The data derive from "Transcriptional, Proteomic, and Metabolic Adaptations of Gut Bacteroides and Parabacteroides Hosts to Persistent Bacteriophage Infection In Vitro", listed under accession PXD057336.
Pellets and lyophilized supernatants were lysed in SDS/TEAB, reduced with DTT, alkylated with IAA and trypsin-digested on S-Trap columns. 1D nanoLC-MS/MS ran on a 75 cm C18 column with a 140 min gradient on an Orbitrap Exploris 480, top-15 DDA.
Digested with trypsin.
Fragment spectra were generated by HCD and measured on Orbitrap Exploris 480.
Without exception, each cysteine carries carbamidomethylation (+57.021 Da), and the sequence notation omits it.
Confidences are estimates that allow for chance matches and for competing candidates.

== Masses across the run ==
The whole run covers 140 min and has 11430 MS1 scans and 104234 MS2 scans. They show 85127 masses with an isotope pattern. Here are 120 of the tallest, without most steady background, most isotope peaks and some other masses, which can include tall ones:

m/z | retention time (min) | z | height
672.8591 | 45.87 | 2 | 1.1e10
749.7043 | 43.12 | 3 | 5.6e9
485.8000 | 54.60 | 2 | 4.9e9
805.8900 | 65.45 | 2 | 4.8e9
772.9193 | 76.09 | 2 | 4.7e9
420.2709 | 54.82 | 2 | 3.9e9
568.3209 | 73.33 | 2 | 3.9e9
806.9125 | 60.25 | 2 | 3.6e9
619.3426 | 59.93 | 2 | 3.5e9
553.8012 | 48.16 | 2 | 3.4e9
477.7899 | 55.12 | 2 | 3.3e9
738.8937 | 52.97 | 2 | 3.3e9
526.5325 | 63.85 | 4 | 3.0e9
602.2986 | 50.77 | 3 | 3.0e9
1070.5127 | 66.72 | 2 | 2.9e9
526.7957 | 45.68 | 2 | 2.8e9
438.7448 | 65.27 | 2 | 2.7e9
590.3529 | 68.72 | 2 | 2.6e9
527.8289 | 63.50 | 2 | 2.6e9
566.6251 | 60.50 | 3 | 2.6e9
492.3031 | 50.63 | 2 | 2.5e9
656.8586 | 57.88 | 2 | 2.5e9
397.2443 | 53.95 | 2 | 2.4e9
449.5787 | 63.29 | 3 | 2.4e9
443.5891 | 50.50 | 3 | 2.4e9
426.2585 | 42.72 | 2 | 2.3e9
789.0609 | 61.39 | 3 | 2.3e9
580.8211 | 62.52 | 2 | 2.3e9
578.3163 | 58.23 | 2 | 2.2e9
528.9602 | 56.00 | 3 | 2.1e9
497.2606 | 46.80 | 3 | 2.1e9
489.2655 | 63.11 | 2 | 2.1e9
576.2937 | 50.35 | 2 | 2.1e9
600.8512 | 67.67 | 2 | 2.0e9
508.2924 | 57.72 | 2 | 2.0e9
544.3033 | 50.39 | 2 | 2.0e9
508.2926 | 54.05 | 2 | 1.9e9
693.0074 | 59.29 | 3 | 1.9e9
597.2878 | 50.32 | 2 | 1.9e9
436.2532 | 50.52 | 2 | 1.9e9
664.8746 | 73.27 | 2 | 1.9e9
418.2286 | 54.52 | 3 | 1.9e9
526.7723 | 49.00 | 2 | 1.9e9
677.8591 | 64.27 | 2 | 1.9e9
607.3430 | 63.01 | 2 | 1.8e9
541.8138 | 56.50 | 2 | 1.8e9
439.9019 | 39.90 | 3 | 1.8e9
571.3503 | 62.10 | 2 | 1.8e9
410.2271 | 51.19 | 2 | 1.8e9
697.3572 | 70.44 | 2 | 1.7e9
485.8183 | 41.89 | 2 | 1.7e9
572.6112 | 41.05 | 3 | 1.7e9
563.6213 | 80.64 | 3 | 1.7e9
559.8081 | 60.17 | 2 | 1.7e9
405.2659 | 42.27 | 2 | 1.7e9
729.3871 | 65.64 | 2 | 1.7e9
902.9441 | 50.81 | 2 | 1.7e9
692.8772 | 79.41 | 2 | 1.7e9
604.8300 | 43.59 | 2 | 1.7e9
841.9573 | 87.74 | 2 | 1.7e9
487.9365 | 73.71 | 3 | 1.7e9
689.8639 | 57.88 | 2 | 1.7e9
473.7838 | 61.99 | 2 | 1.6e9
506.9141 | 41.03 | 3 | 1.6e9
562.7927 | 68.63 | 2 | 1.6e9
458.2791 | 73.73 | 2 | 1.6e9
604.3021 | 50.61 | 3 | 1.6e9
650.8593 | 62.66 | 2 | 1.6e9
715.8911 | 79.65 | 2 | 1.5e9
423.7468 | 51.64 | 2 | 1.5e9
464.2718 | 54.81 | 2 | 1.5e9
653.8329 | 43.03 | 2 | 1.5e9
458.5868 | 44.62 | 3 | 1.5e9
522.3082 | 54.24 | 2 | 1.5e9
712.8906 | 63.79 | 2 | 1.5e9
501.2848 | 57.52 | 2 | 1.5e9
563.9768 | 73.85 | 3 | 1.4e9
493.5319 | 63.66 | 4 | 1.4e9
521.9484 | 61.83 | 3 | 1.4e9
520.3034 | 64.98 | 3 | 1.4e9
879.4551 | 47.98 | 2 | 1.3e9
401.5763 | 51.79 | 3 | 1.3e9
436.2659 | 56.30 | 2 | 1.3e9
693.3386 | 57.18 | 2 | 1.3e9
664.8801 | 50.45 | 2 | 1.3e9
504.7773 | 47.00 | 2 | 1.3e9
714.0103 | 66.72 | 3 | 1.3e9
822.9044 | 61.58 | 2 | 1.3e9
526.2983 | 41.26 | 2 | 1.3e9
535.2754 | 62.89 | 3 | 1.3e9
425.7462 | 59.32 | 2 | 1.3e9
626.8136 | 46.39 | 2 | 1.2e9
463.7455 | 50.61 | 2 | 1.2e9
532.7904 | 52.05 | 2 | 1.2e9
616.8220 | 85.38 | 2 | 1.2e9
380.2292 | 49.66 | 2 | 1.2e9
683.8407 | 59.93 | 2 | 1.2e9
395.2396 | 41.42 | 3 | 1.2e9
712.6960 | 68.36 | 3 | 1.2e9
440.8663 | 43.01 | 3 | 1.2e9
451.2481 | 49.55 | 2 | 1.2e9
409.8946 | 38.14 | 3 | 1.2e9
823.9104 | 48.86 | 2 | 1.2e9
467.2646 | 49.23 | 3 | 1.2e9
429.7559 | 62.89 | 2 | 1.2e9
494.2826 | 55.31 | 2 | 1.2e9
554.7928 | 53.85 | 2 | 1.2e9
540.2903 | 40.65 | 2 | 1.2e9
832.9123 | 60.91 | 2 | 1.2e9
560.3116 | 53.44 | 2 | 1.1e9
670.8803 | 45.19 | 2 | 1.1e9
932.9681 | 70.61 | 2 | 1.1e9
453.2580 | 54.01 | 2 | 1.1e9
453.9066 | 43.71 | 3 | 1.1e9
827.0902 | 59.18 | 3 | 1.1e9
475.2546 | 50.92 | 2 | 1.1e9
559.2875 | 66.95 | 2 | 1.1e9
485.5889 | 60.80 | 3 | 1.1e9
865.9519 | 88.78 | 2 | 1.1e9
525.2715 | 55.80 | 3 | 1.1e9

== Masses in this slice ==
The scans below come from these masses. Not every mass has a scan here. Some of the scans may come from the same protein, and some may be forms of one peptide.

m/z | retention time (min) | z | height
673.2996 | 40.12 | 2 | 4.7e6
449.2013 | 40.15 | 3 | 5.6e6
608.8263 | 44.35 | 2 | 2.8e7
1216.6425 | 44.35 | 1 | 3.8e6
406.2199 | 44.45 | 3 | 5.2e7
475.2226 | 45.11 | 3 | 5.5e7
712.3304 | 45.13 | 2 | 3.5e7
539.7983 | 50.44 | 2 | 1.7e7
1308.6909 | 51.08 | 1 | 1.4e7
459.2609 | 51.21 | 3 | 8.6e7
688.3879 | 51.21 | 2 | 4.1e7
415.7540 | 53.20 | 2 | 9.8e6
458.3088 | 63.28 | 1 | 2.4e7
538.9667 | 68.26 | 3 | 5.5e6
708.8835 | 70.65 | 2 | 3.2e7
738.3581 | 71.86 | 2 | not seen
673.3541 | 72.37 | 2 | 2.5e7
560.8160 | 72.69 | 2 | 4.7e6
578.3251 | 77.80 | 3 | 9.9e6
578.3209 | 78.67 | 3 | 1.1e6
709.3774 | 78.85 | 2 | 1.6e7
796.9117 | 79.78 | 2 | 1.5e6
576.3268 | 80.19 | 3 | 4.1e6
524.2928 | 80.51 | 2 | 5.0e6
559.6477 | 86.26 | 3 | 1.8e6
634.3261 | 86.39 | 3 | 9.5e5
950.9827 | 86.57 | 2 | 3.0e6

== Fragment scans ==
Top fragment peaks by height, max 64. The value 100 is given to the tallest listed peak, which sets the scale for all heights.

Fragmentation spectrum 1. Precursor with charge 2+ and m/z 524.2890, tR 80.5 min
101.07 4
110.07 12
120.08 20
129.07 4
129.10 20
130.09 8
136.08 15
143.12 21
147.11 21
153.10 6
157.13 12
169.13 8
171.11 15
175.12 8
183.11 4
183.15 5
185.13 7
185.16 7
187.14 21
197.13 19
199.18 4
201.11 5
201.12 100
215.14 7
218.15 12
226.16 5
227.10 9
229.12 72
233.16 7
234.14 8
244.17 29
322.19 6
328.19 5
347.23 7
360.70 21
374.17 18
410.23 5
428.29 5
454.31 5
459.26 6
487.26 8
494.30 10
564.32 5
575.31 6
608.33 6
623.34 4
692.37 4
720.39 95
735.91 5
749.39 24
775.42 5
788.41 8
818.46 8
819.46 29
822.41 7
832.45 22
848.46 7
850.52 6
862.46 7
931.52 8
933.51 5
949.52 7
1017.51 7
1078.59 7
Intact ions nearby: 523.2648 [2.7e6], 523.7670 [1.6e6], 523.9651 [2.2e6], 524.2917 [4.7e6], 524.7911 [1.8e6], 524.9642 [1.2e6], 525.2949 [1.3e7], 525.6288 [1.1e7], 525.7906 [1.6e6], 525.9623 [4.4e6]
Candidates, best first:
1. DIVPEFISK - firm, 99%
Protein: Polysaccharide biosynthesis protein (EAJ06_13015, A0A3E4I5G9, Bacteroides intestinalis)
Peaks accounted for: 120.08 is imm(F); 129.10 is y1-H2O+; 130.09 is y1-NH3+; 147.11 is y1+; 169.13 is internal VP-CO; 197.13 is internal VP; 201.12 is a2+; 227.10 is internal PE; 229.12 is b2+; 234.14 is y2+; 328.19 is b3+; 347.23 is y3+; 360.70 is y6++; 374.17 is internal PEF; 410.23 is y7++; 487.26 is internal PEFI; 494.30 is y4+; 623.34 is y5+; 720.39 is y6+; 819.46 is y7+

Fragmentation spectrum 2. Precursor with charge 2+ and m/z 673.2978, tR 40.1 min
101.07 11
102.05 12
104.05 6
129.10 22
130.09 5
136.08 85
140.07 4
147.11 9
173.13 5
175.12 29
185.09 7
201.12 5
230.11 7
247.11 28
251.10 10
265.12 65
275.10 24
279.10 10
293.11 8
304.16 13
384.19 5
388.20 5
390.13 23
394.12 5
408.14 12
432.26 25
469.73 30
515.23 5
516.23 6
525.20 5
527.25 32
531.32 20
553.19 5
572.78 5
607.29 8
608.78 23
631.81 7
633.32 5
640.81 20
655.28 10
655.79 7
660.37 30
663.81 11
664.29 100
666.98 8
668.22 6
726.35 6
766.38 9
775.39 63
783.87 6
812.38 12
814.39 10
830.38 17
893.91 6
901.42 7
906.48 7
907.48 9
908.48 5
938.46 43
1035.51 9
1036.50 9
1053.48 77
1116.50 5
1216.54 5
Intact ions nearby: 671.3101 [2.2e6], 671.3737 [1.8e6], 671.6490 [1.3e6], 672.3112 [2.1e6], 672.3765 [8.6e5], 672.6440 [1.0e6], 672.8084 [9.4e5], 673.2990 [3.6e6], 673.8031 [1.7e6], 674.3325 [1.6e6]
Candidates, best first:
1. EYDYDEVKER - firm, 99%
Protein: Polysaccharide biosynthesis protein (EAJ06_13015, A0A3E4I5G9, Bacteroides intestinalis)
Peaks accounted for: 102.05 is a1+; 136.08 is imm(Y); 175.12 is y1+; 251.10 is internal YD-CO; 265.12 is a2+; 275.10 is b2-H2O+; 279.10 is internal YD; 293.11 is b2+; 304.16 is y2+; 388.20 is y6++; 390.13 is b3-H2O+; 408.14 is b3+; 432.26 is y3+; 469.73 is y7++; 527.25 is y8++; 531.32 is y4+; 553.19 is b4-H2O+; 608.78 is y9++; 660.37 is y5+; 664.29 is parent-H2O++; 668.22 is b5-H2O+; 775.39 is y6+; 938.46 is y7+; 1053.48 is y8+; 1216.54 is y9+

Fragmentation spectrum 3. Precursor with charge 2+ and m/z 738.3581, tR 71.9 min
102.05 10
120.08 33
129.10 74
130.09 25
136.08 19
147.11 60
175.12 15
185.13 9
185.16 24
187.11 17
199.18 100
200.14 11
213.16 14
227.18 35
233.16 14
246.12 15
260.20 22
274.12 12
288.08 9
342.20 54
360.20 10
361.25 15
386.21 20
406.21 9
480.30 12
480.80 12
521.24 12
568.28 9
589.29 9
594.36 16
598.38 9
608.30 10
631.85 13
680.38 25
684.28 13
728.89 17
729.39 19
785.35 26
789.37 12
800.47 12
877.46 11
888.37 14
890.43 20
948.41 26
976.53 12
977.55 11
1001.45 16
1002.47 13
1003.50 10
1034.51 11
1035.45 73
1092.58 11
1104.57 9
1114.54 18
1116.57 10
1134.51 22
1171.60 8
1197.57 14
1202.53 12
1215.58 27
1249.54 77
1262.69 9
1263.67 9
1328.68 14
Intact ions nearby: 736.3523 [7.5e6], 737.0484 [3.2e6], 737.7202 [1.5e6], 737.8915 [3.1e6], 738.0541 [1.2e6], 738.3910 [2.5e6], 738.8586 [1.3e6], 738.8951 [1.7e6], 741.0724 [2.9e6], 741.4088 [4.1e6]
Candidates, best first:
1. LIDVSYTYDQMK - firm, 99%
Protein: Polysaccharide biosynthesis protein (EAJ06_13015, A0A3E4I5G9, Bacteroides intestinalis)
Peaks accounted for: 129.10 is y1-H2O+; 130.09 is y1-NH3+; 136.08 is imm(Y); 147.11 is y1+; 187.11 is internal VS; 199.18 is a2+; 227.18 is b2+; 342.20 is b3+; 406.21 is y3+; 521.24 is y4+; 785.35 is y6+; 948.41 is y7+; 1035.45 is y8+; 1134.51 is y9+; 1249.54 is y10+
Probable second peptide in the scan: VIGIDEHLVIPNR, charge 2, m/z 737.92; its peaks: 175.12 is y1+; 213.16 is b2+; 386.21 is y3+; 977.55 is y8+; 1092.58 is y9+; 1262.69 is y11+

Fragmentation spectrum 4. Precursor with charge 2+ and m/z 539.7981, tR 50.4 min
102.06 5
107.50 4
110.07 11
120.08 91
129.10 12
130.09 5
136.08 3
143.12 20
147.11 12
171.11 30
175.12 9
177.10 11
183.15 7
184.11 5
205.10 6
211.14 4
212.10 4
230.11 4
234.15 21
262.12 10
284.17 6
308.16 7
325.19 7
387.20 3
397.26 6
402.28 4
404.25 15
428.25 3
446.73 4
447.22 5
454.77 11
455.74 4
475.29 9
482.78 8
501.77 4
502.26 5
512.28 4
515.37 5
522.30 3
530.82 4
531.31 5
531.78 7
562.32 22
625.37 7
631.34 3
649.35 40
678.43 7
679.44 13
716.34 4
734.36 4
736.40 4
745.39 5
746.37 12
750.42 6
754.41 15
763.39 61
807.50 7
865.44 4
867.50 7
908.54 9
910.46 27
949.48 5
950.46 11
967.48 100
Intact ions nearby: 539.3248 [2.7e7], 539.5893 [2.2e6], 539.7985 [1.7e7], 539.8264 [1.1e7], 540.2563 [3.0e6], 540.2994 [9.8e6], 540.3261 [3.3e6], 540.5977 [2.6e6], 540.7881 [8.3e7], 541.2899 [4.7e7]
Candidates, best first:
1. NPIEIDIHK - good, 90%
Protein: Polysaccharide biosynthesis protein (EAJ06_13015, A0A3E4I5G9, Bacteroides intestinalis)
Peaks accounted for: 102.06 is imm(E); 110.07 is imm(H); 129.10 is y1-H2O+; 130.09 is y1-NH3+; 147.11 is y1+; 184.11 is a2+; 212.10 is b2+; 284.17 is y2+; 308.16 is b3-NH3+; 325.19 is b3+; 397.26 is y3+; 482.78 is y8++; 512.28 is y4+; 625.37 is y5+; 736.40 is y6-H2O+; 754.41 is y6+; 867.50 is y7+
Probable second peptide in the scan: IGFNSSAGISK, charge 2, m/z 540.79; its peaks: 171.11 is b2+; 234.15 is y2+; 404.25 is y4+; 562.32 is y6+; 649.35 is y7+; 763.39 is y8+; 910.46 is y9+; 967.48 is y10+

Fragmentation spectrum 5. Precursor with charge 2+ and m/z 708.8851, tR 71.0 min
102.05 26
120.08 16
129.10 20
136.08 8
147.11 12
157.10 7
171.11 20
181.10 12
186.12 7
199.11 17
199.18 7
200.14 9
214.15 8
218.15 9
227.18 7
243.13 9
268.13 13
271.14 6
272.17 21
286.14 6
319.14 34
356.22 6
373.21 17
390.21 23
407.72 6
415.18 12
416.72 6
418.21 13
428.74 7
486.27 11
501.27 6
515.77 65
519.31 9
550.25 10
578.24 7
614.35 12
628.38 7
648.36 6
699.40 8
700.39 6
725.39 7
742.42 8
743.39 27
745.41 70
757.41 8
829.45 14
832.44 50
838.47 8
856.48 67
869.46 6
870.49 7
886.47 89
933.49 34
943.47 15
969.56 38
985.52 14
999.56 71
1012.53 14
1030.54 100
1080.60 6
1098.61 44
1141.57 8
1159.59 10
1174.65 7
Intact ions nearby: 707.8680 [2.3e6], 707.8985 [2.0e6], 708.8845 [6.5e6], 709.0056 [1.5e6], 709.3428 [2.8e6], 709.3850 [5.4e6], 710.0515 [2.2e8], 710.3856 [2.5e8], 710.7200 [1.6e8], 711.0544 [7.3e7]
Candidates, best first:
1. FGNVLGSNGSVIPR - firm, 99%
Protein: Polysaccharide biosynthesis protein (EAJ06_13015, A0A3E4I5G9, Bacteroides intestinalis)
Peaks accounted for: 120.08 is imm(F); 271.14 is internal GNV; 272.17 is y2+; 319.14 is b3+; 390.21 is a4+; 418.21 is b4+; 628.38 is y6+; 742.42 is y7+; 829.45 is y8+; 869.46 is y9-NH3+; 886.47 is y9+; 999.56 is y10+

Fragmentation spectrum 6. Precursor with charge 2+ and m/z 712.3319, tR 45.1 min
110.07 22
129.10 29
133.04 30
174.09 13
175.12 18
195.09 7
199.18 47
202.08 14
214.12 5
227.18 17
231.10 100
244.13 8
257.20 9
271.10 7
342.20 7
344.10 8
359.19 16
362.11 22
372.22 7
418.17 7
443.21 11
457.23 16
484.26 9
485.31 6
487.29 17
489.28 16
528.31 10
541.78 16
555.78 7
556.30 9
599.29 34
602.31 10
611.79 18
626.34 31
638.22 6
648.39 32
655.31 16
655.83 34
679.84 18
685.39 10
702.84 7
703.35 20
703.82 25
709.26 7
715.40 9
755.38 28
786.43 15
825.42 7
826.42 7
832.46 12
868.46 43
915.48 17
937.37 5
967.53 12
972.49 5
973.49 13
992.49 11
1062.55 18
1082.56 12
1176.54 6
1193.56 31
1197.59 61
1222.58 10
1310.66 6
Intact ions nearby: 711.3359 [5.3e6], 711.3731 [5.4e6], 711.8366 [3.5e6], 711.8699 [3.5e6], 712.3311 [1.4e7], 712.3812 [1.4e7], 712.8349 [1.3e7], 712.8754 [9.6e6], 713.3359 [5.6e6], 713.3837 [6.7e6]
Candidates, best first:
1. NSCFEALDKKPD - firm, 99%
Protein: Polysaccharide biosynthesis protein (EAJ06_13015, A0A3E4I5G9, Bacteroides intestinalis)
Peaks accounted for: 133.04 is imm(C(cam)); 174.09 is a2+; 202.08 is b2+; 231.10 is y2+; 344.10 is b3-H2O+; 359.19 is y3+; 362.11 is b3+; 372.22 is internal DKK; 485.31 is internal LDKK; 487.29 is y4+; 602.31 is y5+; 611.79 is y10++; 638.22 is b5+; 655.31 is y11++; 703.82 is parent-NH3++; 709.26 is b6+; 715.40 is y6+; 786.43 is y7+; 915.48 is y8+; 937.37 is b8+; 1062.55 is y9+; 1176.54 is b10-NH3+; 1193.56 is b10+; 1222.58 is y10+
Probable second peptide in the scan: IIDDVLEHGKER, charge 2, m/z 712.38; its peaks: 175.12 is y1+; 227.18 is b2+; 342.20 is b3+; 457.23 is b4+; 489.28 is y4+; 556.30 is b5+; 626.34 is y5+; 755.38 is y6+; 868.46 is y7+; 967.53 is y8+; 1082.56 is y9+; 1197.59 is y10+; 1310.66 is y11+

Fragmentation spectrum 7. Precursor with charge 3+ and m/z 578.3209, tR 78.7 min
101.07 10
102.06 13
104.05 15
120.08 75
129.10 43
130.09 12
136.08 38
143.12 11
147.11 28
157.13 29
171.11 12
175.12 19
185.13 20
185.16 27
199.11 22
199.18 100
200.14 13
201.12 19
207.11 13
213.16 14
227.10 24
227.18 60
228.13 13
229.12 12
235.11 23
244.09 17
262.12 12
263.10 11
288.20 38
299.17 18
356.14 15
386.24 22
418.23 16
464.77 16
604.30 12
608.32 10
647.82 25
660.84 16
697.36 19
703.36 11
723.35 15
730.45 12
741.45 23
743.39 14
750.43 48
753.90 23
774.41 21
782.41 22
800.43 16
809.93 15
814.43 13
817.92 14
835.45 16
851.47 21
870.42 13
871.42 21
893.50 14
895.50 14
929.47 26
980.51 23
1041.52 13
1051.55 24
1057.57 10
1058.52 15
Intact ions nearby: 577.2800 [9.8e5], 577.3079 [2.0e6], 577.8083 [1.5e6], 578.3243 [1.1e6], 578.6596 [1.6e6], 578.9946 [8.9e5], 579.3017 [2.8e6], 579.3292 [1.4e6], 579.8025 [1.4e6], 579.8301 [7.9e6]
Candidates, best first:
1. LILVDQAETPLHDIR - good, 90%
Protein: Polysaccharide biosynthesis protein (EAJ06_13015, A0A3E4I5G9, Bacteroides intestinalis)
Peaks accounted for: 101.07 is imm(Q); 102.06 is imm(E); 175.12 is y1+; 199.18 is a2+; 227.18 is b2+; 288.20 is y2+; 647.82 is y11++; 697.36 is y12++; 750.43 is y6+; 753.90 is y13++; 851.47 is y7+; 980.51 is y8+; 1051.55 is y9+

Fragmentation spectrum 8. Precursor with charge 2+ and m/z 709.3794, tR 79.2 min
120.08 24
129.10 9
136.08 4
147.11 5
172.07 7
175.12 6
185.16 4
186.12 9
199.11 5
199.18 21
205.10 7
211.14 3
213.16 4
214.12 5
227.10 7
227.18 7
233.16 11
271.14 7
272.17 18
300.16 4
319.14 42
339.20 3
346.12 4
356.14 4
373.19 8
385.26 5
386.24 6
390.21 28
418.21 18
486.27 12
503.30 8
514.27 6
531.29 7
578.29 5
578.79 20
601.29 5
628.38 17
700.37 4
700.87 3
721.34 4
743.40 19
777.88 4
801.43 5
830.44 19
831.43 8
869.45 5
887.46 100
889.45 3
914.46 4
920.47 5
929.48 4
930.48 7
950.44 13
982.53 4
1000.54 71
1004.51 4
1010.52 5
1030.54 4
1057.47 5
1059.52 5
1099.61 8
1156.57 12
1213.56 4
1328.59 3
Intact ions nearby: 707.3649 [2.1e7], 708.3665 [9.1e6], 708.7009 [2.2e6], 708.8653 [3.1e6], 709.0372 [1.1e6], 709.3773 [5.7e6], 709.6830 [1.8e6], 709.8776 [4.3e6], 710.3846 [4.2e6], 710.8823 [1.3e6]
Against scan 5, this peptide measures about 0.99 Da heavier. Shared peaks include that scan's b3+, b4+, y2+ and y6+. Shifted by that mass: scan 5's y7+ to 743.40, y8+ to 830.44, y9+ to 887.46, y10+ to 1000.54.
Candidates, best first:
1. FGNVLGSN(deam)GSVIPR - firm, 99%
Protein: Polysaccharide biosynthesis protein (EAJ06_13015, A0A3E4I5G9, Bacteroides intestinalis)
Peaks accounted for: 120.08 is imm(F); 172.07 is internal GN; 175.12 is y1+; 185.16 is internal VL-CO; 186.12 is internal NV-CO; 205.10 is b2+; 211.14 is internal IP; 213.16 is internal VL; 214.12 is internal NV; 271.14 is internal GNV; 272.17 is y2+; 319.14 is b3+; 385.26 is y3+; 390.21 is a4+; 418.21 is b4+; 503.30 is a5+; 514.27 is b5-NH3+; 531.29 is b5+; 628.38 is y6+; 700.37 is parent-H2O++; 700.87 is parent-NH3++; 743.40 is y7+; 830.44 is y8+; 869.45 is y9-H2O+; 887.46 is y9+; 982.53 is y10-H2O+; 1000.54 is y10+; 1099.61 is y11+

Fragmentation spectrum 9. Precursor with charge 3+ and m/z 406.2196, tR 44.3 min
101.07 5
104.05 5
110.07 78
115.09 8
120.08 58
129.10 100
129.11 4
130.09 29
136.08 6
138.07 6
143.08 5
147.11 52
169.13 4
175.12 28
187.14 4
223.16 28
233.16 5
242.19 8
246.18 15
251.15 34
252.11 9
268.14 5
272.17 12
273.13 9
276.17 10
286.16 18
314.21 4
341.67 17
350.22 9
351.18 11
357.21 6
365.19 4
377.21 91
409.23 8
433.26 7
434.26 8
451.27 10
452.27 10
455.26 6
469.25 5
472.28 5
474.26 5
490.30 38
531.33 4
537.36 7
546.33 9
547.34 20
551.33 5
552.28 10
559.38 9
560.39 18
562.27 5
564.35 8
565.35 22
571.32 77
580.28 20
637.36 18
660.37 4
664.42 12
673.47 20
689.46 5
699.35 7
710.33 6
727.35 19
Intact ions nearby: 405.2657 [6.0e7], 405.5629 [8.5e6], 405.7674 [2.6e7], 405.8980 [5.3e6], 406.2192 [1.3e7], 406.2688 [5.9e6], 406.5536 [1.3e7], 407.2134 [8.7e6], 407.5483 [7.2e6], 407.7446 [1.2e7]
Candidates, best first:
1. GGHVTQFITTR - firm, 99%
Protein: Polysaccharide biosynthesis protein (EAJ06_13015, A0A3E4I5G9, Bacteroides intestinalis)
Peaks accounted for: 101.07 is imm(Q); 110.07 is imm(H); 120.08 is imm(F); 129.11 is imm(R); 175.12 is y1+; 252.11 is b3+; 276.17 is y2+; 351.18 is b4+; 377.21 is y3+; 474.26 is y8-H2O++; 490.30 is y4+; 562.27 is b6-H2O+; 580.28 is b6+; 637.36 is y5+; 699.35 is a7+; 710.33 is b7-NH3+; 727.35 is b7+

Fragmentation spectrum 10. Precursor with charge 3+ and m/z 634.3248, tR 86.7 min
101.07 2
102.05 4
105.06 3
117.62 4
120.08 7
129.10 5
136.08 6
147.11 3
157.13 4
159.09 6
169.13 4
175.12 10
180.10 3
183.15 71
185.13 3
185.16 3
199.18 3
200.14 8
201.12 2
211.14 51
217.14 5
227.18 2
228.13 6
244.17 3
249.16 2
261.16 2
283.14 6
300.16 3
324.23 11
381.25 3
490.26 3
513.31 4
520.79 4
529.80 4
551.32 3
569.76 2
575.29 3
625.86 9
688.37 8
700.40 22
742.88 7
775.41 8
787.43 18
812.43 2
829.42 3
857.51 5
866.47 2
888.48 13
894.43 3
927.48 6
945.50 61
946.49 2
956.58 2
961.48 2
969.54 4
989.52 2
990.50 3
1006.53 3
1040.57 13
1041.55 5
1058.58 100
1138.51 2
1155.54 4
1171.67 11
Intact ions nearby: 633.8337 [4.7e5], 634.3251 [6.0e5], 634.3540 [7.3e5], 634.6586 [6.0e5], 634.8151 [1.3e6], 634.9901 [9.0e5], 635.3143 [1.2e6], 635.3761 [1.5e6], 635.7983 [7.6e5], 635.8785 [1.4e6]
Candidates, best first:
1. LMTAPPLSEWSGQTLNR - good, 90%
Protein: Polysaccharide biosynthesis protein (EAJ06_13015, A0A3E4I5G9, Bacteroides intestinalis)
Peaks accounted for: 101.07 is imm(Q); 102.05 is imm(E); 159.09 is imm(W); 175.12 is y1+; 217.14 is a2+; 688.37 is y6+; 742.88 is y13++; 775.41 is y7+; 894.43 is y16++; 961.48 is y8+

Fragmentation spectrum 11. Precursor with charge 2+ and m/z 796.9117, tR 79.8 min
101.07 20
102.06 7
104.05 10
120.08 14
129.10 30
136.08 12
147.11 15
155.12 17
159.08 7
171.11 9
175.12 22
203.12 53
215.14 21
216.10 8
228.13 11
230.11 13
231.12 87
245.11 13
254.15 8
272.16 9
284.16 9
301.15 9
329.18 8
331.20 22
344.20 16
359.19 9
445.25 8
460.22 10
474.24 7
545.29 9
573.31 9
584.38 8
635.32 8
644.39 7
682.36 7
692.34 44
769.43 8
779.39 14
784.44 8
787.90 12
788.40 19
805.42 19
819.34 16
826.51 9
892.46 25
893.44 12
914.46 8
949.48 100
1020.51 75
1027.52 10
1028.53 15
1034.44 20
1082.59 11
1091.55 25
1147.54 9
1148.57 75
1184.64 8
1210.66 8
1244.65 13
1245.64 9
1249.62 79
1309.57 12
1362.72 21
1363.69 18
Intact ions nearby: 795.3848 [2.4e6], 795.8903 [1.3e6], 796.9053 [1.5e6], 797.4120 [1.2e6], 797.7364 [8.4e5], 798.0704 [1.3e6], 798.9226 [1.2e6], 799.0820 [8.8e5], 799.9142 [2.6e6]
Candidates, best first:
1. VMITGAAGSIGSEIMR - firm, 99%
Protein: Polysaccharide biosynthesis protein (EAJ06_13015, A0A3E4I5G9, Bacteroides intestinalis)
Peaks accounted for: 102.06 is imm(E); 104.05 is imm(M); 159.08 is internal TG; 171.11 is internal IG; 175.12 is y1+; 203.12 is a2+; 215.14 is internal IT; 216.10 is internal AGS; 230.11 is internal TGA; 231.12 is b2+; 254.15 is internal ITG-H2O; 272.16 is internal ITG; 301.15 is internal TGAA; 329.18 is internal AGSI; 344.20 is b3+; 445.25 is b4+; 573.31 is b6+; 635.32 is y5+; 692.34 is y6+; 787.90 is parent-H2O++; 788.40 is b9+; 805.42 is y7+; 892.46 is y8+; 949.48 is y9+; 1020.51 is y10+; 1027.52 is b12-H2O+; 1091.55 is y11+; 1148.57 is y12+; 1249.62 is y13+; 1362.72 is y14+

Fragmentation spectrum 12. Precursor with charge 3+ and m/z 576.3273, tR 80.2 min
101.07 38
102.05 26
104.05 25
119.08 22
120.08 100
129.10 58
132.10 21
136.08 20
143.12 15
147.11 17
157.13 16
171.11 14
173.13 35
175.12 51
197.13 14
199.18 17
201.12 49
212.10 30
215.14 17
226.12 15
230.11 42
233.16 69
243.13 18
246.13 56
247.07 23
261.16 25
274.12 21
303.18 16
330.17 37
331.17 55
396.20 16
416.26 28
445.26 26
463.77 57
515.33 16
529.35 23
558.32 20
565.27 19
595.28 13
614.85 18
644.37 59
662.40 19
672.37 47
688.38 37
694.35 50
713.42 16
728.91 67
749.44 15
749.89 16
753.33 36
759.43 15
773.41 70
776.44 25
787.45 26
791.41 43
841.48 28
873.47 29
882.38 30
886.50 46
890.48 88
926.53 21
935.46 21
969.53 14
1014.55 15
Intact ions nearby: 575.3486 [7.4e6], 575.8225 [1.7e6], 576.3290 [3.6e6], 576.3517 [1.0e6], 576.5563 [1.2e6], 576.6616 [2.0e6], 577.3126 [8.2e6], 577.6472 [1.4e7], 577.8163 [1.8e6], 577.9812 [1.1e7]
Candidates, best first:
1. TQLKEIQIEDLLQR - firm, 99%
Protein: Polysaccharide biosynthesis protein (EAJ06_13015, A0A3E4I5G9, Bacteroides intestinalis)
Peaks accounted for: 101.07 is imm(Q); 102.05 is imm(E); 175.12 is y1+; 212.10 is b2-H2O+; 230.11 is b2+; 303.18 is y2+; 416.26 is y3+; 529.35 is y4+; 644.37 is y5+; 713.42 is b6+; 749.44 is y12++; 773.41 is y6+; 841.48 is b7+; 886.50 is y7+

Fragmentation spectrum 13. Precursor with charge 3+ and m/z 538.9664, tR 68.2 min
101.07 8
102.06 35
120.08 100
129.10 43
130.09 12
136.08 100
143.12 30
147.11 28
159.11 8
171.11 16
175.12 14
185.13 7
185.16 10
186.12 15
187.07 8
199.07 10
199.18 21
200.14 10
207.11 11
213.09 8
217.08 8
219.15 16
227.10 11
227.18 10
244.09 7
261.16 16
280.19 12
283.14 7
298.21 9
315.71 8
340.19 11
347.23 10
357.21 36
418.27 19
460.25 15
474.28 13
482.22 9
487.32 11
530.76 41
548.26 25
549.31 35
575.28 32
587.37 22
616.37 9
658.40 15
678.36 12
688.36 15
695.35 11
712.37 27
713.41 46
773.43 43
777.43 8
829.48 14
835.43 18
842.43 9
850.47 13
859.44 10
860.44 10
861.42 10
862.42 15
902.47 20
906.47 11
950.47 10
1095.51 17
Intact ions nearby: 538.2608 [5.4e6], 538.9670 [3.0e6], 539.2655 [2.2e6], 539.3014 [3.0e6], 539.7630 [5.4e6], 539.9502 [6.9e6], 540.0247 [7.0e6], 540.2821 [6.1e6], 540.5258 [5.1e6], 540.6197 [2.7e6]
Candidates, best first:
1. LRGFIADEPELINK - firm, 99%
Protein: Polysaccharide biosynthesis protein (EAJ06_13015, A0A3E4I5G9, Bacteroides intestinalis)
Peaks accounted for: 102.06 is imm(E); 120.08 is imm(F); 129.10 is y1-H2O+; 130.09 is y1-NH3+; 147.11 is y1+; 261.16 is y2+; 340.19 is internal PEL; 357.21 is y6++; 474.28 is b4+; 487.32 is y4+; 587.37 is b5+; 616.37 is y5+; 658.40 is b6+; 713.41 is y6+; 773.43 is b7+; 902.47 is b8+
Probable second peptide in the scan: ESFYMASLK, charge 2, m/z 538.26; its peaks: 217.08 is b2+; 347.23 is y3+; 418.27 is y4+; 549.31 is y5+; 712.37 is y6+; 859.44 is y7+

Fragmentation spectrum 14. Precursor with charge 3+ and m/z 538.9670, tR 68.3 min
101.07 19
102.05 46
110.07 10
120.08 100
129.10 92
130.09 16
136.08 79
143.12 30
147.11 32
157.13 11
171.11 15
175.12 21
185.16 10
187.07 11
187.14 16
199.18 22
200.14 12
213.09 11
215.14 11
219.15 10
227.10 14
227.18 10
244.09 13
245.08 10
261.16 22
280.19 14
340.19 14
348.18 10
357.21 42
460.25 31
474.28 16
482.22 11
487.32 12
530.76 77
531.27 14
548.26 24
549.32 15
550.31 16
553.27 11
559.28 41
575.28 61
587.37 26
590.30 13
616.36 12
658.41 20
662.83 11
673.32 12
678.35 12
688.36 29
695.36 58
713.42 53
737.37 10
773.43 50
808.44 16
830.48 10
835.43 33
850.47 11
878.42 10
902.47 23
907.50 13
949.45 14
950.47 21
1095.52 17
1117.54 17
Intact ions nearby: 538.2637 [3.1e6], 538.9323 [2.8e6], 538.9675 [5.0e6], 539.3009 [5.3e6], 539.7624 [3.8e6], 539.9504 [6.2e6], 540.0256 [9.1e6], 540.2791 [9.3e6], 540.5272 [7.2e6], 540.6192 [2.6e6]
The same precursor as scan 13 and at about the same time. Recurring here: that scan's b7+, b8+, y1+, y2+, y4+, y5+, y6+ and y6++.
Candidates, best first:
1. LRGFIADEPELINK - firm, 99%
Protein: Polysaccharide biosynthesis protein (EAJ06_13015, A0A3E4I5G9, Bacteroides intestinalis)
Peaks accounted for: 102.05 is imm(E); 120.08 is imm(F); 129.10 is y1-H2O+; 130.09 is y1-NH3+; 147.11 is y1+; 261.16 is y2+; 340.19 is internal PEL; 357.21 is y6++; 474.28 is b4+; 487.32 is y4+; 587.37 is b5+; 616.36 is y5+; 658.41 is b6+; 713.42 is y6+; 773.43 is b7+; 902.47 is b8+
Probable second peptide in the scan: QDFLDAVDR, charge 2, m/z 539.76; its peaks: 175.12 is y1+; 244.09 is b2+; 460.25 is y4+; 575.28 is y5+; 688.36 is y6+; 835.43 is y7+

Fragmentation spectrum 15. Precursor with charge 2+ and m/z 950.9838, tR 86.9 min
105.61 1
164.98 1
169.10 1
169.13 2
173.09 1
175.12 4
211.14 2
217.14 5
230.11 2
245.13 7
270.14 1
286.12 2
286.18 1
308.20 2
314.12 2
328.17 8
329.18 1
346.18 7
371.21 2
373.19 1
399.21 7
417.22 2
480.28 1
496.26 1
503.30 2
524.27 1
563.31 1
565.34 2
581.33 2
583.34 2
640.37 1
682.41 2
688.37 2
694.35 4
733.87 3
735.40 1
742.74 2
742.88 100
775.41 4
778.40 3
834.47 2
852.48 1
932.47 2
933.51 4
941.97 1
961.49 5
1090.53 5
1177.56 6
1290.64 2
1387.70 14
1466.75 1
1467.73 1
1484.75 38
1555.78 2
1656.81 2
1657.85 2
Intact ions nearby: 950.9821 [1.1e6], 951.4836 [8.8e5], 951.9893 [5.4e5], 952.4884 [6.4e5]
Same neutral mass as scan 10, in a different charge state and at about the same time. The peaks in common include scan 10's y1+, y6+, y7+, y8+ and y13++.
Candidates, best first:
1. LMTAPPLSEWSGQTLNR - firm, 99%
Protein: Polysaccharide biosynthesis protein (EAJ06_13015, A0A3E4I5G9, Bacteroides intestinalis)
Peaks accounted for: 169.10 is internal AP; 173.09 is internal TA; 175.12 is y1+; 211.14 is internal PL; 217.14 is a2+; 230.11 is internal QT; 245.13 is b2+; 270.14 is internal TAP; 308.20 is internal PPL; 328.17 is b3-H2O+; 346.18 is b3+; 399.21 is b4-H2O+; 417.22 is b4+; 496.26 is b5-H2O+; 503.30 is y4+; 524.27 is internal PPLSE; 688.37 is y6+; 694.35 is y12++; 733.87 is y13-H2O++; 742.88 is y13++; 775.41 is y7+; 778.40 is y14++; 941.97 is parent-H2O++; 961.49 is y8+; 1090.53 is y9+; 1177.56 is y10+; 1290.64 is y11+; 1387.70 is y12+; 1466.75 is y13-H2O+; 1467.73 is y13-NH3+; 1484.75 is y13+; 1555.78 is y14+

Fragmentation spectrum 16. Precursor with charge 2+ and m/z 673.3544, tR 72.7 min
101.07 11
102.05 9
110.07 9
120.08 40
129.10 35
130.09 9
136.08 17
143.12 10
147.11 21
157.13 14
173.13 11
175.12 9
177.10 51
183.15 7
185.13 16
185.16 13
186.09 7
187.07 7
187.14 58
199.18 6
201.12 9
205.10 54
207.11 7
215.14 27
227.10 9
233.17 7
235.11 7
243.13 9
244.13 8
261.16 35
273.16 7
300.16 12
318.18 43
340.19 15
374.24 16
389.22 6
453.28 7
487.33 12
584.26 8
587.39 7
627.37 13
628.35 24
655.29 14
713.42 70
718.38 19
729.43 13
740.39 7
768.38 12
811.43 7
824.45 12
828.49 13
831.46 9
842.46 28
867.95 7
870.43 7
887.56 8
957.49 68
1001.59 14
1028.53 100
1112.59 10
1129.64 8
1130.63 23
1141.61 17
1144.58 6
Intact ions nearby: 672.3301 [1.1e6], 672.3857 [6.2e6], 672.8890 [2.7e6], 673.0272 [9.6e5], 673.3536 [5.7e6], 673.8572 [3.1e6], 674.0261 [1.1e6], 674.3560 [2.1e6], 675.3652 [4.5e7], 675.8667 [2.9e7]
Compared with scan 13, the neutral mass is about 269.18 Da lighter. Shared peaks include that scan's y1+, y2+, y4+ and y6+. Shifted by that mass: that scan's b4+ to 205.10 (b2+ here), b5+ to 318.18 (b3+ here), b6+ to 389.22 (b4+ here).
Candidates, best first:
1. GFIADEPELINK - firm, 99%
Protein: Polysaccharide biosynthesis protein (EAJ06_13015, A0A3E4I5G9, Bacteroides intestinalis)
Peaks accounted for: 102.05 is imm(E); 120.08 is imm(F); 129.10 is y1-H2O+; 130.09 is y1-NH3+; 147.11 is y1+; 157.13 is internal IA-CO; 177.10 is a2+; 185.13 is internal IA; 187.07 is internal AD; 205.10 is b2+; 215.14 is internal EL-CO; 227.10 is internal EP; 243.13 is internal EL; 244.13 is y2-NH3+; 261.16 is y2+; 300.16 is internal IAD; 318.18 is b3+; 340.19 is internal PEL; 374.24 is y3+; 389.22 is b4+; 487.33 is y4+; 713.42 is y6+; 824.45 is y7-H2O+; 842.46 is y7+; 957.49 is y8+; 1028.53 is y9+; 1141.61 is y10+

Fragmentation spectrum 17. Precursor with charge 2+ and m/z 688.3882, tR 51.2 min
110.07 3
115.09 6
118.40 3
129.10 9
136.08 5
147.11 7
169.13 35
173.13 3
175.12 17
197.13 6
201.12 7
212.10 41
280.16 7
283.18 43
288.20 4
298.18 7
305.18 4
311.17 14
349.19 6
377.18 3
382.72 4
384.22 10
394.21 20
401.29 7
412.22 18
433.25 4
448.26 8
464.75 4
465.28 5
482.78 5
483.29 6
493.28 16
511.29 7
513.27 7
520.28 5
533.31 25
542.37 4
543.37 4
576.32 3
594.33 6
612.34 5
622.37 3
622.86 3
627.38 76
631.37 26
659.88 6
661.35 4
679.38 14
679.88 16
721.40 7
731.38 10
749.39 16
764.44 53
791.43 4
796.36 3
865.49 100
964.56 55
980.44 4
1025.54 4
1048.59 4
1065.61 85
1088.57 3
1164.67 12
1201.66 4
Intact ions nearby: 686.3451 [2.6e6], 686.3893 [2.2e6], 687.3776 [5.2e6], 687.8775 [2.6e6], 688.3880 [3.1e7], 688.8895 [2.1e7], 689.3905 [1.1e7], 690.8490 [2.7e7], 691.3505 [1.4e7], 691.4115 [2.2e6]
Candidates, best first:
1. GGPVTVTHPEIIR - firm, 99%
Protein: Polysaccharide biosynthesis protein (EAJ06_13015, A0A3E4I5G9, Bacteroides intestinalis)
Peaks accounted for: 110.07 is imm(H); 169.13 is internal PV-CO; 173.13 is internal VT-CO; 175.12 is y1+; 197.13 is internal PV; 201.12 is internal VT; 212.10 is b3+; 280.16 is internal PVT-H2O; 283.18 is a4+; 288.20 is y2+; 298.18 is internal PVT; 311.17 is b4+; 382.72 is y6++; 384.22 is a5+; 394.21 is b5-H2O+; 401.29 is y3+; 412.22 is b5+; 433.25 is y7++; 482.78 is y8++; 483.29 is a6+; 493.28 is b6-H2O+; 511.29 is b6+; 533.31 is y9++; 594.33 is b7-H2O+; 612.34 is b7+; 627.38 is y5+; 631.37 is y11++; 659.88 is y12++; 679.38 is parent-H2O++; 679.88 is parent-H2O++ isotope; 721.40 is a8+; 731.38 is b8-H2O+; 749.39 is b8+; 764.44 is y6+; 865.49 is y7+; 964.56 is y8+; 1048.59 is y9-NH3+; 1065.61 is y9+; 1088.57 is b11+; 1164.67 is y10+; 1201.66 is b12+

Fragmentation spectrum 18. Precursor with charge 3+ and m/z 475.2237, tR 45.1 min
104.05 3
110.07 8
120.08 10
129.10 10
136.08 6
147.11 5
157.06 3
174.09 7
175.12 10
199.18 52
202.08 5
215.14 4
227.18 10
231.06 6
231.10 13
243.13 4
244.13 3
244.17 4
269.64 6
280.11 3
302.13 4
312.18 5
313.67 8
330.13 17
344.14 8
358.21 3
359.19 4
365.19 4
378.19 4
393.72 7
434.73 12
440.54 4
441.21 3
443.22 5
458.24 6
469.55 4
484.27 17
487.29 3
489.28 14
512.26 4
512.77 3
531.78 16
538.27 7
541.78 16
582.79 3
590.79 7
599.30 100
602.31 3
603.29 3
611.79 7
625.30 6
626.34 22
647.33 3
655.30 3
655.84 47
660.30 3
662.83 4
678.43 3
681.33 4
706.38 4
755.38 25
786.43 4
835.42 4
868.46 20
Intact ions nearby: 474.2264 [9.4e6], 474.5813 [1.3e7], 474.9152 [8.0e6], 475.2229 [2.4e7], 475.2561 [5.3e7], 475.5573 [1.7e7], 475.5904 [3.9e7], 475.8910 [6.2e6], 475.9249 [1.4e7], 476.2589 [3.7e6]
Same neutral mass as scan 6, in a different charge state and at about the same time. Recurring here: that scan's b2+, y2+, y3+, y4+, y5+, y7+, y10++ and y11++.
Candidates, best first:
1. NSCFEALDKKPD - firm, 99%
Protein: Polysaccharide biosynthesis protein (EAJ06_13015, A0A3E4I5G9, Bacteroides intestinalis)
Peaks accounted for: 120.08 is imm(F); 174.09 is a2+; 202.08 is b2+; 231.10 is y2+; 358.21 is y6++; 359.19 is y3+; 393.72 is y7++; 458.24 is y8++; 469.55 is parent-NH3+++; 487.29 is y4+; 531.78 is y9++; 602.31 is y5+; 603.29 is y10-NH3++; 611.79 is y10++; 655.30 is y11++; 786.43 is y7+
Probable second peptide in the scan: IIDDVLEHGKER, charge 3, m/z 475.26; its peaks: 175.12 is y1+; 227.18 is b2+; 489.28 is y4+; 626.34 is y5+; 755.38 is y6+; 868.46 is y7+

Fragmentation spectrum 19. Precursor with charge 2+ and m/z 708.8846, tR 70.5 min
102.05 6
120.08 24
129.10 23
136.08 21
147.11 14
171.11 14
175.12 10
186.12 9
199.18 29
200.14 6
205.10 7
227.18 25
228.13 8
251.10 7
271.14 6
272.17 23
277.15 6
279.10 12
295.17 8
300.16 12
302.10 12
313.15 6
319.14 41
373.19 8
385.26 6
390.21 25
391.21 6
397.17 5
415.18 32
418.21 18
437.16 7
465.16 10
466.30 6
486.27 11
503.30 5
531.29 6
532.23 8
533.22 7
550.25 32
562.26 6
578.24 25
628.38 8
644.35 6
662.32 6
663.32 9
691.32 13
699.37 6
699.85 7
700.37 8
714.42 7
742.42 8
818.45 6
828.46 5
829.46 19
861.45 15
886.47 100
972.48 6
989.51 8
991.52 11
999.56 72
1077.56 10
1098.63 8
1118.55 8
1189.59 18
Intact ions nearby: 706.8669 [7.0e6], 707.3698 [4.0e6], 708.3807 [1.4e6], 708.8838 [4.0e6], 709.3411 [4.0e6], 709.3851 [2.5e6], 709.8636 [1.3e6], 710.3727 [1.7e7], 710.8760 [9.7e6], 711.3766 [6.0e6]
The same precursor as scan 5 and at about the same time. The peaks in common include that scan's b3+, b4+, y2+, y6+, y7+, y8+, y9+ and y10+.
Candidates, best first:
1. FGNVLGSNGSVIPR - firm, 99%
Protein: Polysaccharide biosynthesis protein (EAJ06_13015, A0A3E4I5G9, Bacteroides intestinalis)
Peaks accounted for: 120.08 is imm(F); 175.12 is y1+; 205.10 is b2+; 271.14 is internal GNV; 272.17 is y2+; 319.14 is b3+; 385.26 is y3+; 390.21 is a4+; 418.21 is b4+; 503.30 is a5+; 531.29 is b5+; 628.38 is y6+; 700.37 is parent-NH3++; 742.42 is y7+; 829.46 is y8+; 886.47 is y9+; 999.56 is y10+; 1098.63 is y11+

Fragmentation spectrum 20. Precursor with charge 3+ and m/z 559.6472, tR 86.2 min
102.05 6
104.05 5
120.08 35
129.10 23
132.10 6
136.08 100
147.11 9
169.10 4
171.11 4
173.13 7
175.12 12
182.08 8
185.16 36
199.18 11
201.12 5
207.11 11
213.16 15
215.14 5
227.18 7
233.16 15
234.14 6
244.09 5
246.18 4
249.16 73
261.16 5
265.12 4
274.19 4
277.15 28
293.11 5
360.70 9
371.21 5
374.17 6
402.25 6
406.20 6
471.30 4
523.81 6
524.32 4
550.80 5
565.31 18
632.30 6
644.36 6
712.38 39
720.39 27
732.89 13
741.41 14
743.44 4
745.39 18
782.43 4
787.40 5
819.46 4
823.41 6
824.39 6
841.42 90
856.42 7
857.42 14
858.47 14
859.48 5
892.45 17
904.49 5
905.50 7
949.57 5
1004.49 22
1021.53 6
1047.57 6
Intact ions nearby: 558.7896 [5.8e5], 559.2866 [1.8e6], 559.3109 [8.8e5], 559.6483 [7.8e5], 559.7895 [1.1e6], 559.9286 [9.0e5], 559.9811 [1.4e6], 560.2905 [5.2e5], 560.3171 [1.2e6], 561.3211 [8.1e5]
Compared with scan 1, this peptide measures about 629.36 Da heavier. Shared peaks include that scan's y1+, y2+, y6+, y6++ and y7+. Shifted by that mass: scan 1's b2+ to 858.47 (b8+ here).
Candidates, best first:
1. IVSAMKDIVPEFISK - firm, 99%
Protein: Polysaccharide biosynthesis protein (EAJ06_13015, A0A3E4I5G9, Bacteroides intestinalis)
Peaks accounted for: 102.05 is imm(E); 104.05 is imm(M); 120.08 is imm(F); 129.10 is y1-H2O+; 147.11 is y1+; 185.16 is a2+; 213.16 is b2+; 234.14 is y2+; 360.70 is y6++; 374.17 is internal PEF; 720.39 is y6+; 732.89 is y13++; 745.39 is b7+; 782.43 is y14++; 819.46 is y7+; 858.47 is b8+; 1047.57 is y9+

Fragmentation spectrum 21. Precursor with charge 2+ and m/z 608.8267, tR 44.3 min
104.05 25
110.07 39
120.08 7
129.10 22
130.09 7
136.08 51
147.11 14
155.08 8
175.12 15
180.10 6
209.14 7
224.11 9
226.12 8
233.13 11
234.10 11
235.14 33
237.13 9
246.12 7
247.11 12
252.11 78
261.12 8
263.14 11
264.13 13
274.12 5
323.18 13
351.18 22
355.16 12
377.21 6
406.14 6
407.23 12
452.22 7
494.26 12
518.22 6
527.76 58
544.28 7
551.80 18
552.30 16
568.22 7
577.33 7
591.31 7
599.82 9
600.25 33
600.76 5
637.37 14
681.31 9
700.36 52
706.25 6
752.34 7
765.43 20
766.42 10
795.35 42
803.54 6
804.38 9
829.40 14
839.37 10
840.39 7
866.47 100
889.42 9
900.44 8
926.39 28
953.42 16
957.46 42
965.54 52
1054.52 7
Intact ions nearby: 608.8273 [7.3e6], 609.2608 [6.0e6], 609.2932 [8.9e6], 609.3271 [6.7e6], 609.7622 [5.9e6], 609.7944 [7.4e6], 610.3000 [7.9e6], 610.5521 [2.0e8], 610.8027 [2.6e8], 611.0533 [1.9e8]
Same neutral mass as scan 9, at another charge and at about the same time. Recurring here: scan 9's b3+, b4+, y1+, y3+ and y5+.
Candidates, best first:
1. GGHVTQFITTR - firm, 99%
Protein: Polysaccharide biosynthesis protein (EAJ06_13015, A0A3E4I5G9, Bacteroides intestinalis)
Peaks accounted for: 110.07 is imm(H); 120.08 is imm(F); 175.12 is y1+; 224.11 is a3+; 234.10 is b3-H2O+; 252.11 is b3+; 323.18 is a4+; 351.18 is b4+; 377.21 is y3+; 452.22 is b5+; 551.80 is y9++; 599.82 is parent-H2O++; 637.37 is y5+; 765.43 is y6+; 866.47 is y7+; 965.54 is y8+
Probable second peptide in the scan: VYNSALNM(ox)CK, charge 2, m/z 608.28; its peaks: 147.11 is y1+; 263.14 is b2+; 568.22 is y4+; 681.31 is y5+; 752.34 is y6+; 839.37 is y7+; 953.42 is y8+

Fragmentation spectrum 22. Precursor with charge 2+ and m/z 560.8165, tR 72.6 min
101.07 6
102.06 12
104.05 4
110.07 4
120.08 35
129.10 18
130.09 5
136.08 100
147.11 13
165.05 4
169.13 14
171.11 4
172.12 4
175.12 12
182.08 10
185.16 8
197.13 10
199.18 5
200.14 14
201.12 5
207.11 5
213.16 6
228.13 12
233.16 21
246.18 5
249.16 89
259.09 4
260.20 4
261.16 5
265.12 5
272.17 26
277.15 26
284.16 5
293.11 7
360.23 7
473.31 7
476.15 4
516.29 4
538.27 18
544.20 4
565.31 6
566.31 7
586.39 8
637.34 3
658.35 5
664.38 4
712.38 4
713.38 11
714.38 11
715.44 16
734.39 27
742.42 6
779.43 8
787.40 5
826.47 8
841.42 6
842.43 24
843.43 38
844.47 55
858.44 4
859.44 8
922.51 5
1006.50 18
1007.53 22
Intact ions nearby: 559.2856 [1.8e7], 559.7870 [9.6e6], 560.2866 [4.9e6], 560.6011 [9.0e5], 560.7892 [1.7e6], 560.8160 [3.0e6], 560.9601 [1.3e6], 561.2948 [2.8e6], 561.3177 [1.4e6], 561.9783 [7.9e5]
Candidates, best first:
1. LYEELLNVK - firm, 99%
Protein: Polysaccharide biosynthesis protein (EAJ06_13015, A0A3E4I5G9, Bacteroides intestinalis)
Peaks accounted for: 102.06 is imm(E); 129.10 is y1-H2O+; 130.09 is y1-NH3+; 136.08 is imm(Y); 147.11 is y1+; 200.14 is internal LN-CO; 228.13 is internal LN; 246.18 is y2+; 249.16 is a2+; 259.09 is internal EE; 265.12 is internal YE-CO; 277.15 is b2+; 293.11 is internal YE; 473.31 is y4+; 586.39 is y5+; 715.44 is y6+; 826.47 is y7-H2O+; 844.47 is y7+; 1007.53 is y8+

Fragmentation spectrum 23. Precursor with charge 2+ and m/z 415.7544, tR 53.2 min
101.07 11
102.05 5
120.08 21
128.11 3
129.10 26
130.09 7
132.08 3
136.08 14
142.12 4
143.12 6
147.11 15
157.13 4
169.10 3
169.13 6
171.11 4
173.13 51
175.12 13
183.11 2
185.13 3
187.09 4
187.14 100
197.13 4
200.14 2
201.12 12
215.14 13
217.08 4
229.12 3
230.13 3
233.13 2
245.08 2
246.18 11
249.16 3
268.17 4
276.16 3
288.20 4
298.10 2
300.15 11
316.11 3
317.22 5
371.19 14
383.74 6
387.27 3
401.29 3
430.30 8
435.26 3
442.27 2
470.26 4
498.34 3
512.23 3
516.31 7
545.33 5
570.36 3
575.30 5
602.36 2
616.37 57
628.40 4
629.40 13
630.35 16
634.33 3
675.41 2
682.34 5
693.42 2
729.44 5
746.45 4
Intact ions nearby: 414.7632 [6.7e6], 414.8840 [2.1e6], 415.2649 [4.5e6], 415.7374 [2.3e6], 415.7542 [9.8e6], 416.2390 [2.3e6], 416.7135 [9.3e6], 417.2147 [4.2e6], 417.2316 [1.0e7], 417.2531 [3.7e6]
Candidates, best first:
1. TIADLAVK - tentative, 50%
2. TLADLAVK - tentative, 50%
The I/L forms fit the peaks equally well.
Protein: Polysaccharide biosynthesis protein (EAJ06_13015, A0A3E4I5G9, Bacteroides intestinalis)
Peaks accounted for (top candidate): 129.10 is y1-H2O+; 130.09 is y1-NH3+; 143.12 is internal AV-CO; 147.11 is y1+; 157.13 is internal IA-CO; 171.11 is internal AV; 185.13 is internal IA; 187.14 is a2+; 197.13 is b2-H2O+; 201.12 is internal DL-CO; 215.14 is b2+; 229.12 is internal DL; 246.18 is y2+; 268.17 is b3-H2O+; 300.15 is internal IAD; 317.22 is y3+; 371.19 is internal ADLA; 430.30 is y4+; 545.33 is y5+; 616.37 is y6+; 729.44 is y7+

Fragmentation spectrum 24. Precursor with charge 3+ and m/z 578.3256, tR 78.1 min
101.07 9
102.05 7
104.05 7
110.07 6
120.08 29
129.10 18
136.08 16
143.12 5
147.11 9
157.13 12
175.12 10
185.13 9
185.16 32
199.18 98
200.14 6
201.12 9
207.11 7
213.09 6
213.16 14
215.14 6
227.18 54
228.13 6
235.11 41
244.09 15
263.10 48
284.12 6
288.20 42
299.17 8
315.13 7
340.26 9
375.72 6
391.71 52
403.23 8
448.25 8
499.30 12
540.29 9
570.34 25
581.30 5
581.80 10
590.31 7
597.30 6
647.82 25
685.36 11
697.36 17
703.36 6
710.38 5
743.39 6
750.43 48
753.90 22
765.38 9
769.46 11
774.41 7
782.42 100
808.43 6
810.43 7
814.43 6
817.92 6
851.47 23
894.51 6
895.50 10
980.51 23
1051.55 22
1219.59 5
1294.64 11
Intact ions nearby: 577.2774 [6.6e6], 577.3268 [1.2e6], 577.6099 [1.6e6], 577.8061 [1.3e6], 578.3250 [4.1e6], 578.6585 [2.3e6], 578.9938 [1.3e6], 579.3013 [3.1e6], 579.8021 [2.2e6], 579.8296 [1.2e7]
Same precursor as scan 7. The peaks in common include that scan's y2+, y6+, y7+, y8+, y9+, y11++, y12++ and y13++.
Candidates, best first:
1. LILVDQAETPLHDIR - firm, 99%
Protein: Polysaccharide biosynthesis protein (EAJ06_13015, A0A3E4I5G9, Bacteroides intestinalis)
Peaks accounted for: 101.07 is imm(Q); 102.05 is imm(E); 110.07 is imm(H); 175.12 is y1+; 185.16 is internal LV-CO; 199.18 is a2+; 213.16 is internal LV; 227.18 is b2+; 244.09 is internal DQ; 288.20 is y2+; 315.13 is internal DQA; 340.26 is b3+; 375.72 is y6++; 403.23 is y3+; 540.29 is y4+; 581.30 is y10-H2O++; 581.80 is y10-NH3++; 590.31 is y10++; 647.82 is y11++; 697.36 is y12++; 750.43 is y6+; 753.90 is y13++; 851.47 is y7+; 980.51 is y8+; 1051.55 is y9+; 1294.64 is y11+

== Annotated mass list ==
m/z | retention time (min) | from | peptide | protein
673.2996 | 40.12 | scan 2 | EYDYDEVKER | Polysaccharide biosynthesis protein (A0A3E4I5G9)
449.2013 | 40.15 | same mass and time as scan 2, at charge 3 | EYDYDEVKER | Polysaccharide biosynthesis protein (A0A3E4I5G9)
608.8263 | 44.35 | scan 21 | GGHVTQFITTR | Polysaccharide biosynthesis protein (A0A3E4I5G9)
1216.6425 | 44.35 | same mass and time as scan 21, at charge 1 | GGHVTQFITTR | Polysaccharide biosynthesis protein (A0A3E4I5G9)
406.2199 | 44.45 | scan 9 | GGHVTQFITTR | Polysaccharide biosynthesis protein (A0A3E4I5G9)
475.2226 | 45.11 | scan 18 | NSCFEALDKKPD | Polysaccharide biosynthesis protein (A0A3E4I5G9)
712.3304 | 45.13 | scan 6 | NSCFEALDKKPD | Polysaccharide biosynthesis protein (A0A3E4I5G9)
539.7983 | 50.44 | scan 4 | NPIEIDIHK | Polysaccharide biosynthesis protein (A0A3E4I5G9)
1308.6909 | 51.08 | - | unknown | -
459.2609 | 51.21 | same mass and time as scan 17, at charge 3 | GGPVTVTHPEIIR | Polysaccharide biosynthesis protein (A0A3E4I5G9)
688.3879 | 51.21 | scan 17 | GGPVTVTHPEIIR | Polysaccharide biosynthesis protein (A0A3E4I5G9)
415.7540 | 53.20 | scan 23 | TIADLAVK (I or L uncertain) | Polysaccharide biosynthesis protein (A0A3E4I5G9)
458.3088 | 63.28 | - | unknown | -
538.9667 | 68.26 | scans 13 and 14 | LRGFIADEPELINK | Polysaccharide biosynthesis protein (A0A3E4I5G9)
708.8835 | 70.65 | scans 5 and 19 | FGNVLGSNGSVIPR | Polysaccharide biosynthesis protein (A0A3E4I5G9)
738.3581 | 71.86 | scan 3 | LIDVSYTYDQMK | Polysaccharide biosynthesis protein (A0A3E4I5G9)
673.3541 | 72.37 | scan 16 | GFIADEPELINK | Polysaccharide biosynthesis protein (A0A3E4I5G9)
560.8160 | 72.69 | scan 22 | LYEELLNVK | Polysaccharide biosynthesis protein (A0A3E4I5G9)
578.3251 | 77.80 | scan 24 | LILVDQAETPLHDIR | Polysaccharide biosynthesis protein (A0A3E4I5G9)
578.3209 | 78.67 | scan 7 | LILVDQAETPLHDIR | Polysaccharide biosynthesis protein (A0A3E4I5G9)
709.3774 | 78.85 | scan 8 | FGNVLGSN(deam)GSVIPR | Polysaccharide biosynthesis protein (A0A3E4I5G9)
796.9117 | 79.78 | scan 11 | VMITGAAGSIGSEIMR | Polysaccharide biosynthesis protein (A0A3E4I5G9)
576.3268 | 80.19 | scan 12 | TQLKEIQIEDLLQR | Polysaccharide biosynthesis protein (A0A3E4I5G9)
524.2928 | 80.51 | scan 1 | DIVPEFISK | Polysaccharide biosynthesis protein (A0A3E4I5G9)
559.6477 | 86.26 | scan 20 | IVSAMKDIVPEFISK | Polysaccharide biosynthesis protein (A0A3E4I5G9)
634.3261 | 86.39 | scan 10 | LMTAPPLSEWSGQTLNR | Polysaccharide biosynthesis protein (A0A3E4I5G9)
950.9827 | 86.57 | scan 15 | LMTAPPLSEWSGQTLNR | Polysaccharide biosynthesis protein (A0A3E4I5G9)

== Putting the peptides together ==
- Scans 1, 2, 3, 4, 5, 6, 7, 8, 9, 10, 11, 12, 13, 14, 15, 16, 17, 18, 19, 20, 21, 22, 23 and 24: 17 peptides of Polysaccharide biosynthesis protein (EAJ06_13015, A0A3E4I5G9, Bacteroides intestinalis). These scans cover residues 181-194, 246-285, 295-310, 320-334, 400-407, 450-474, 482-494, 558-566, 584-593 and 597-635 of its 635 residues.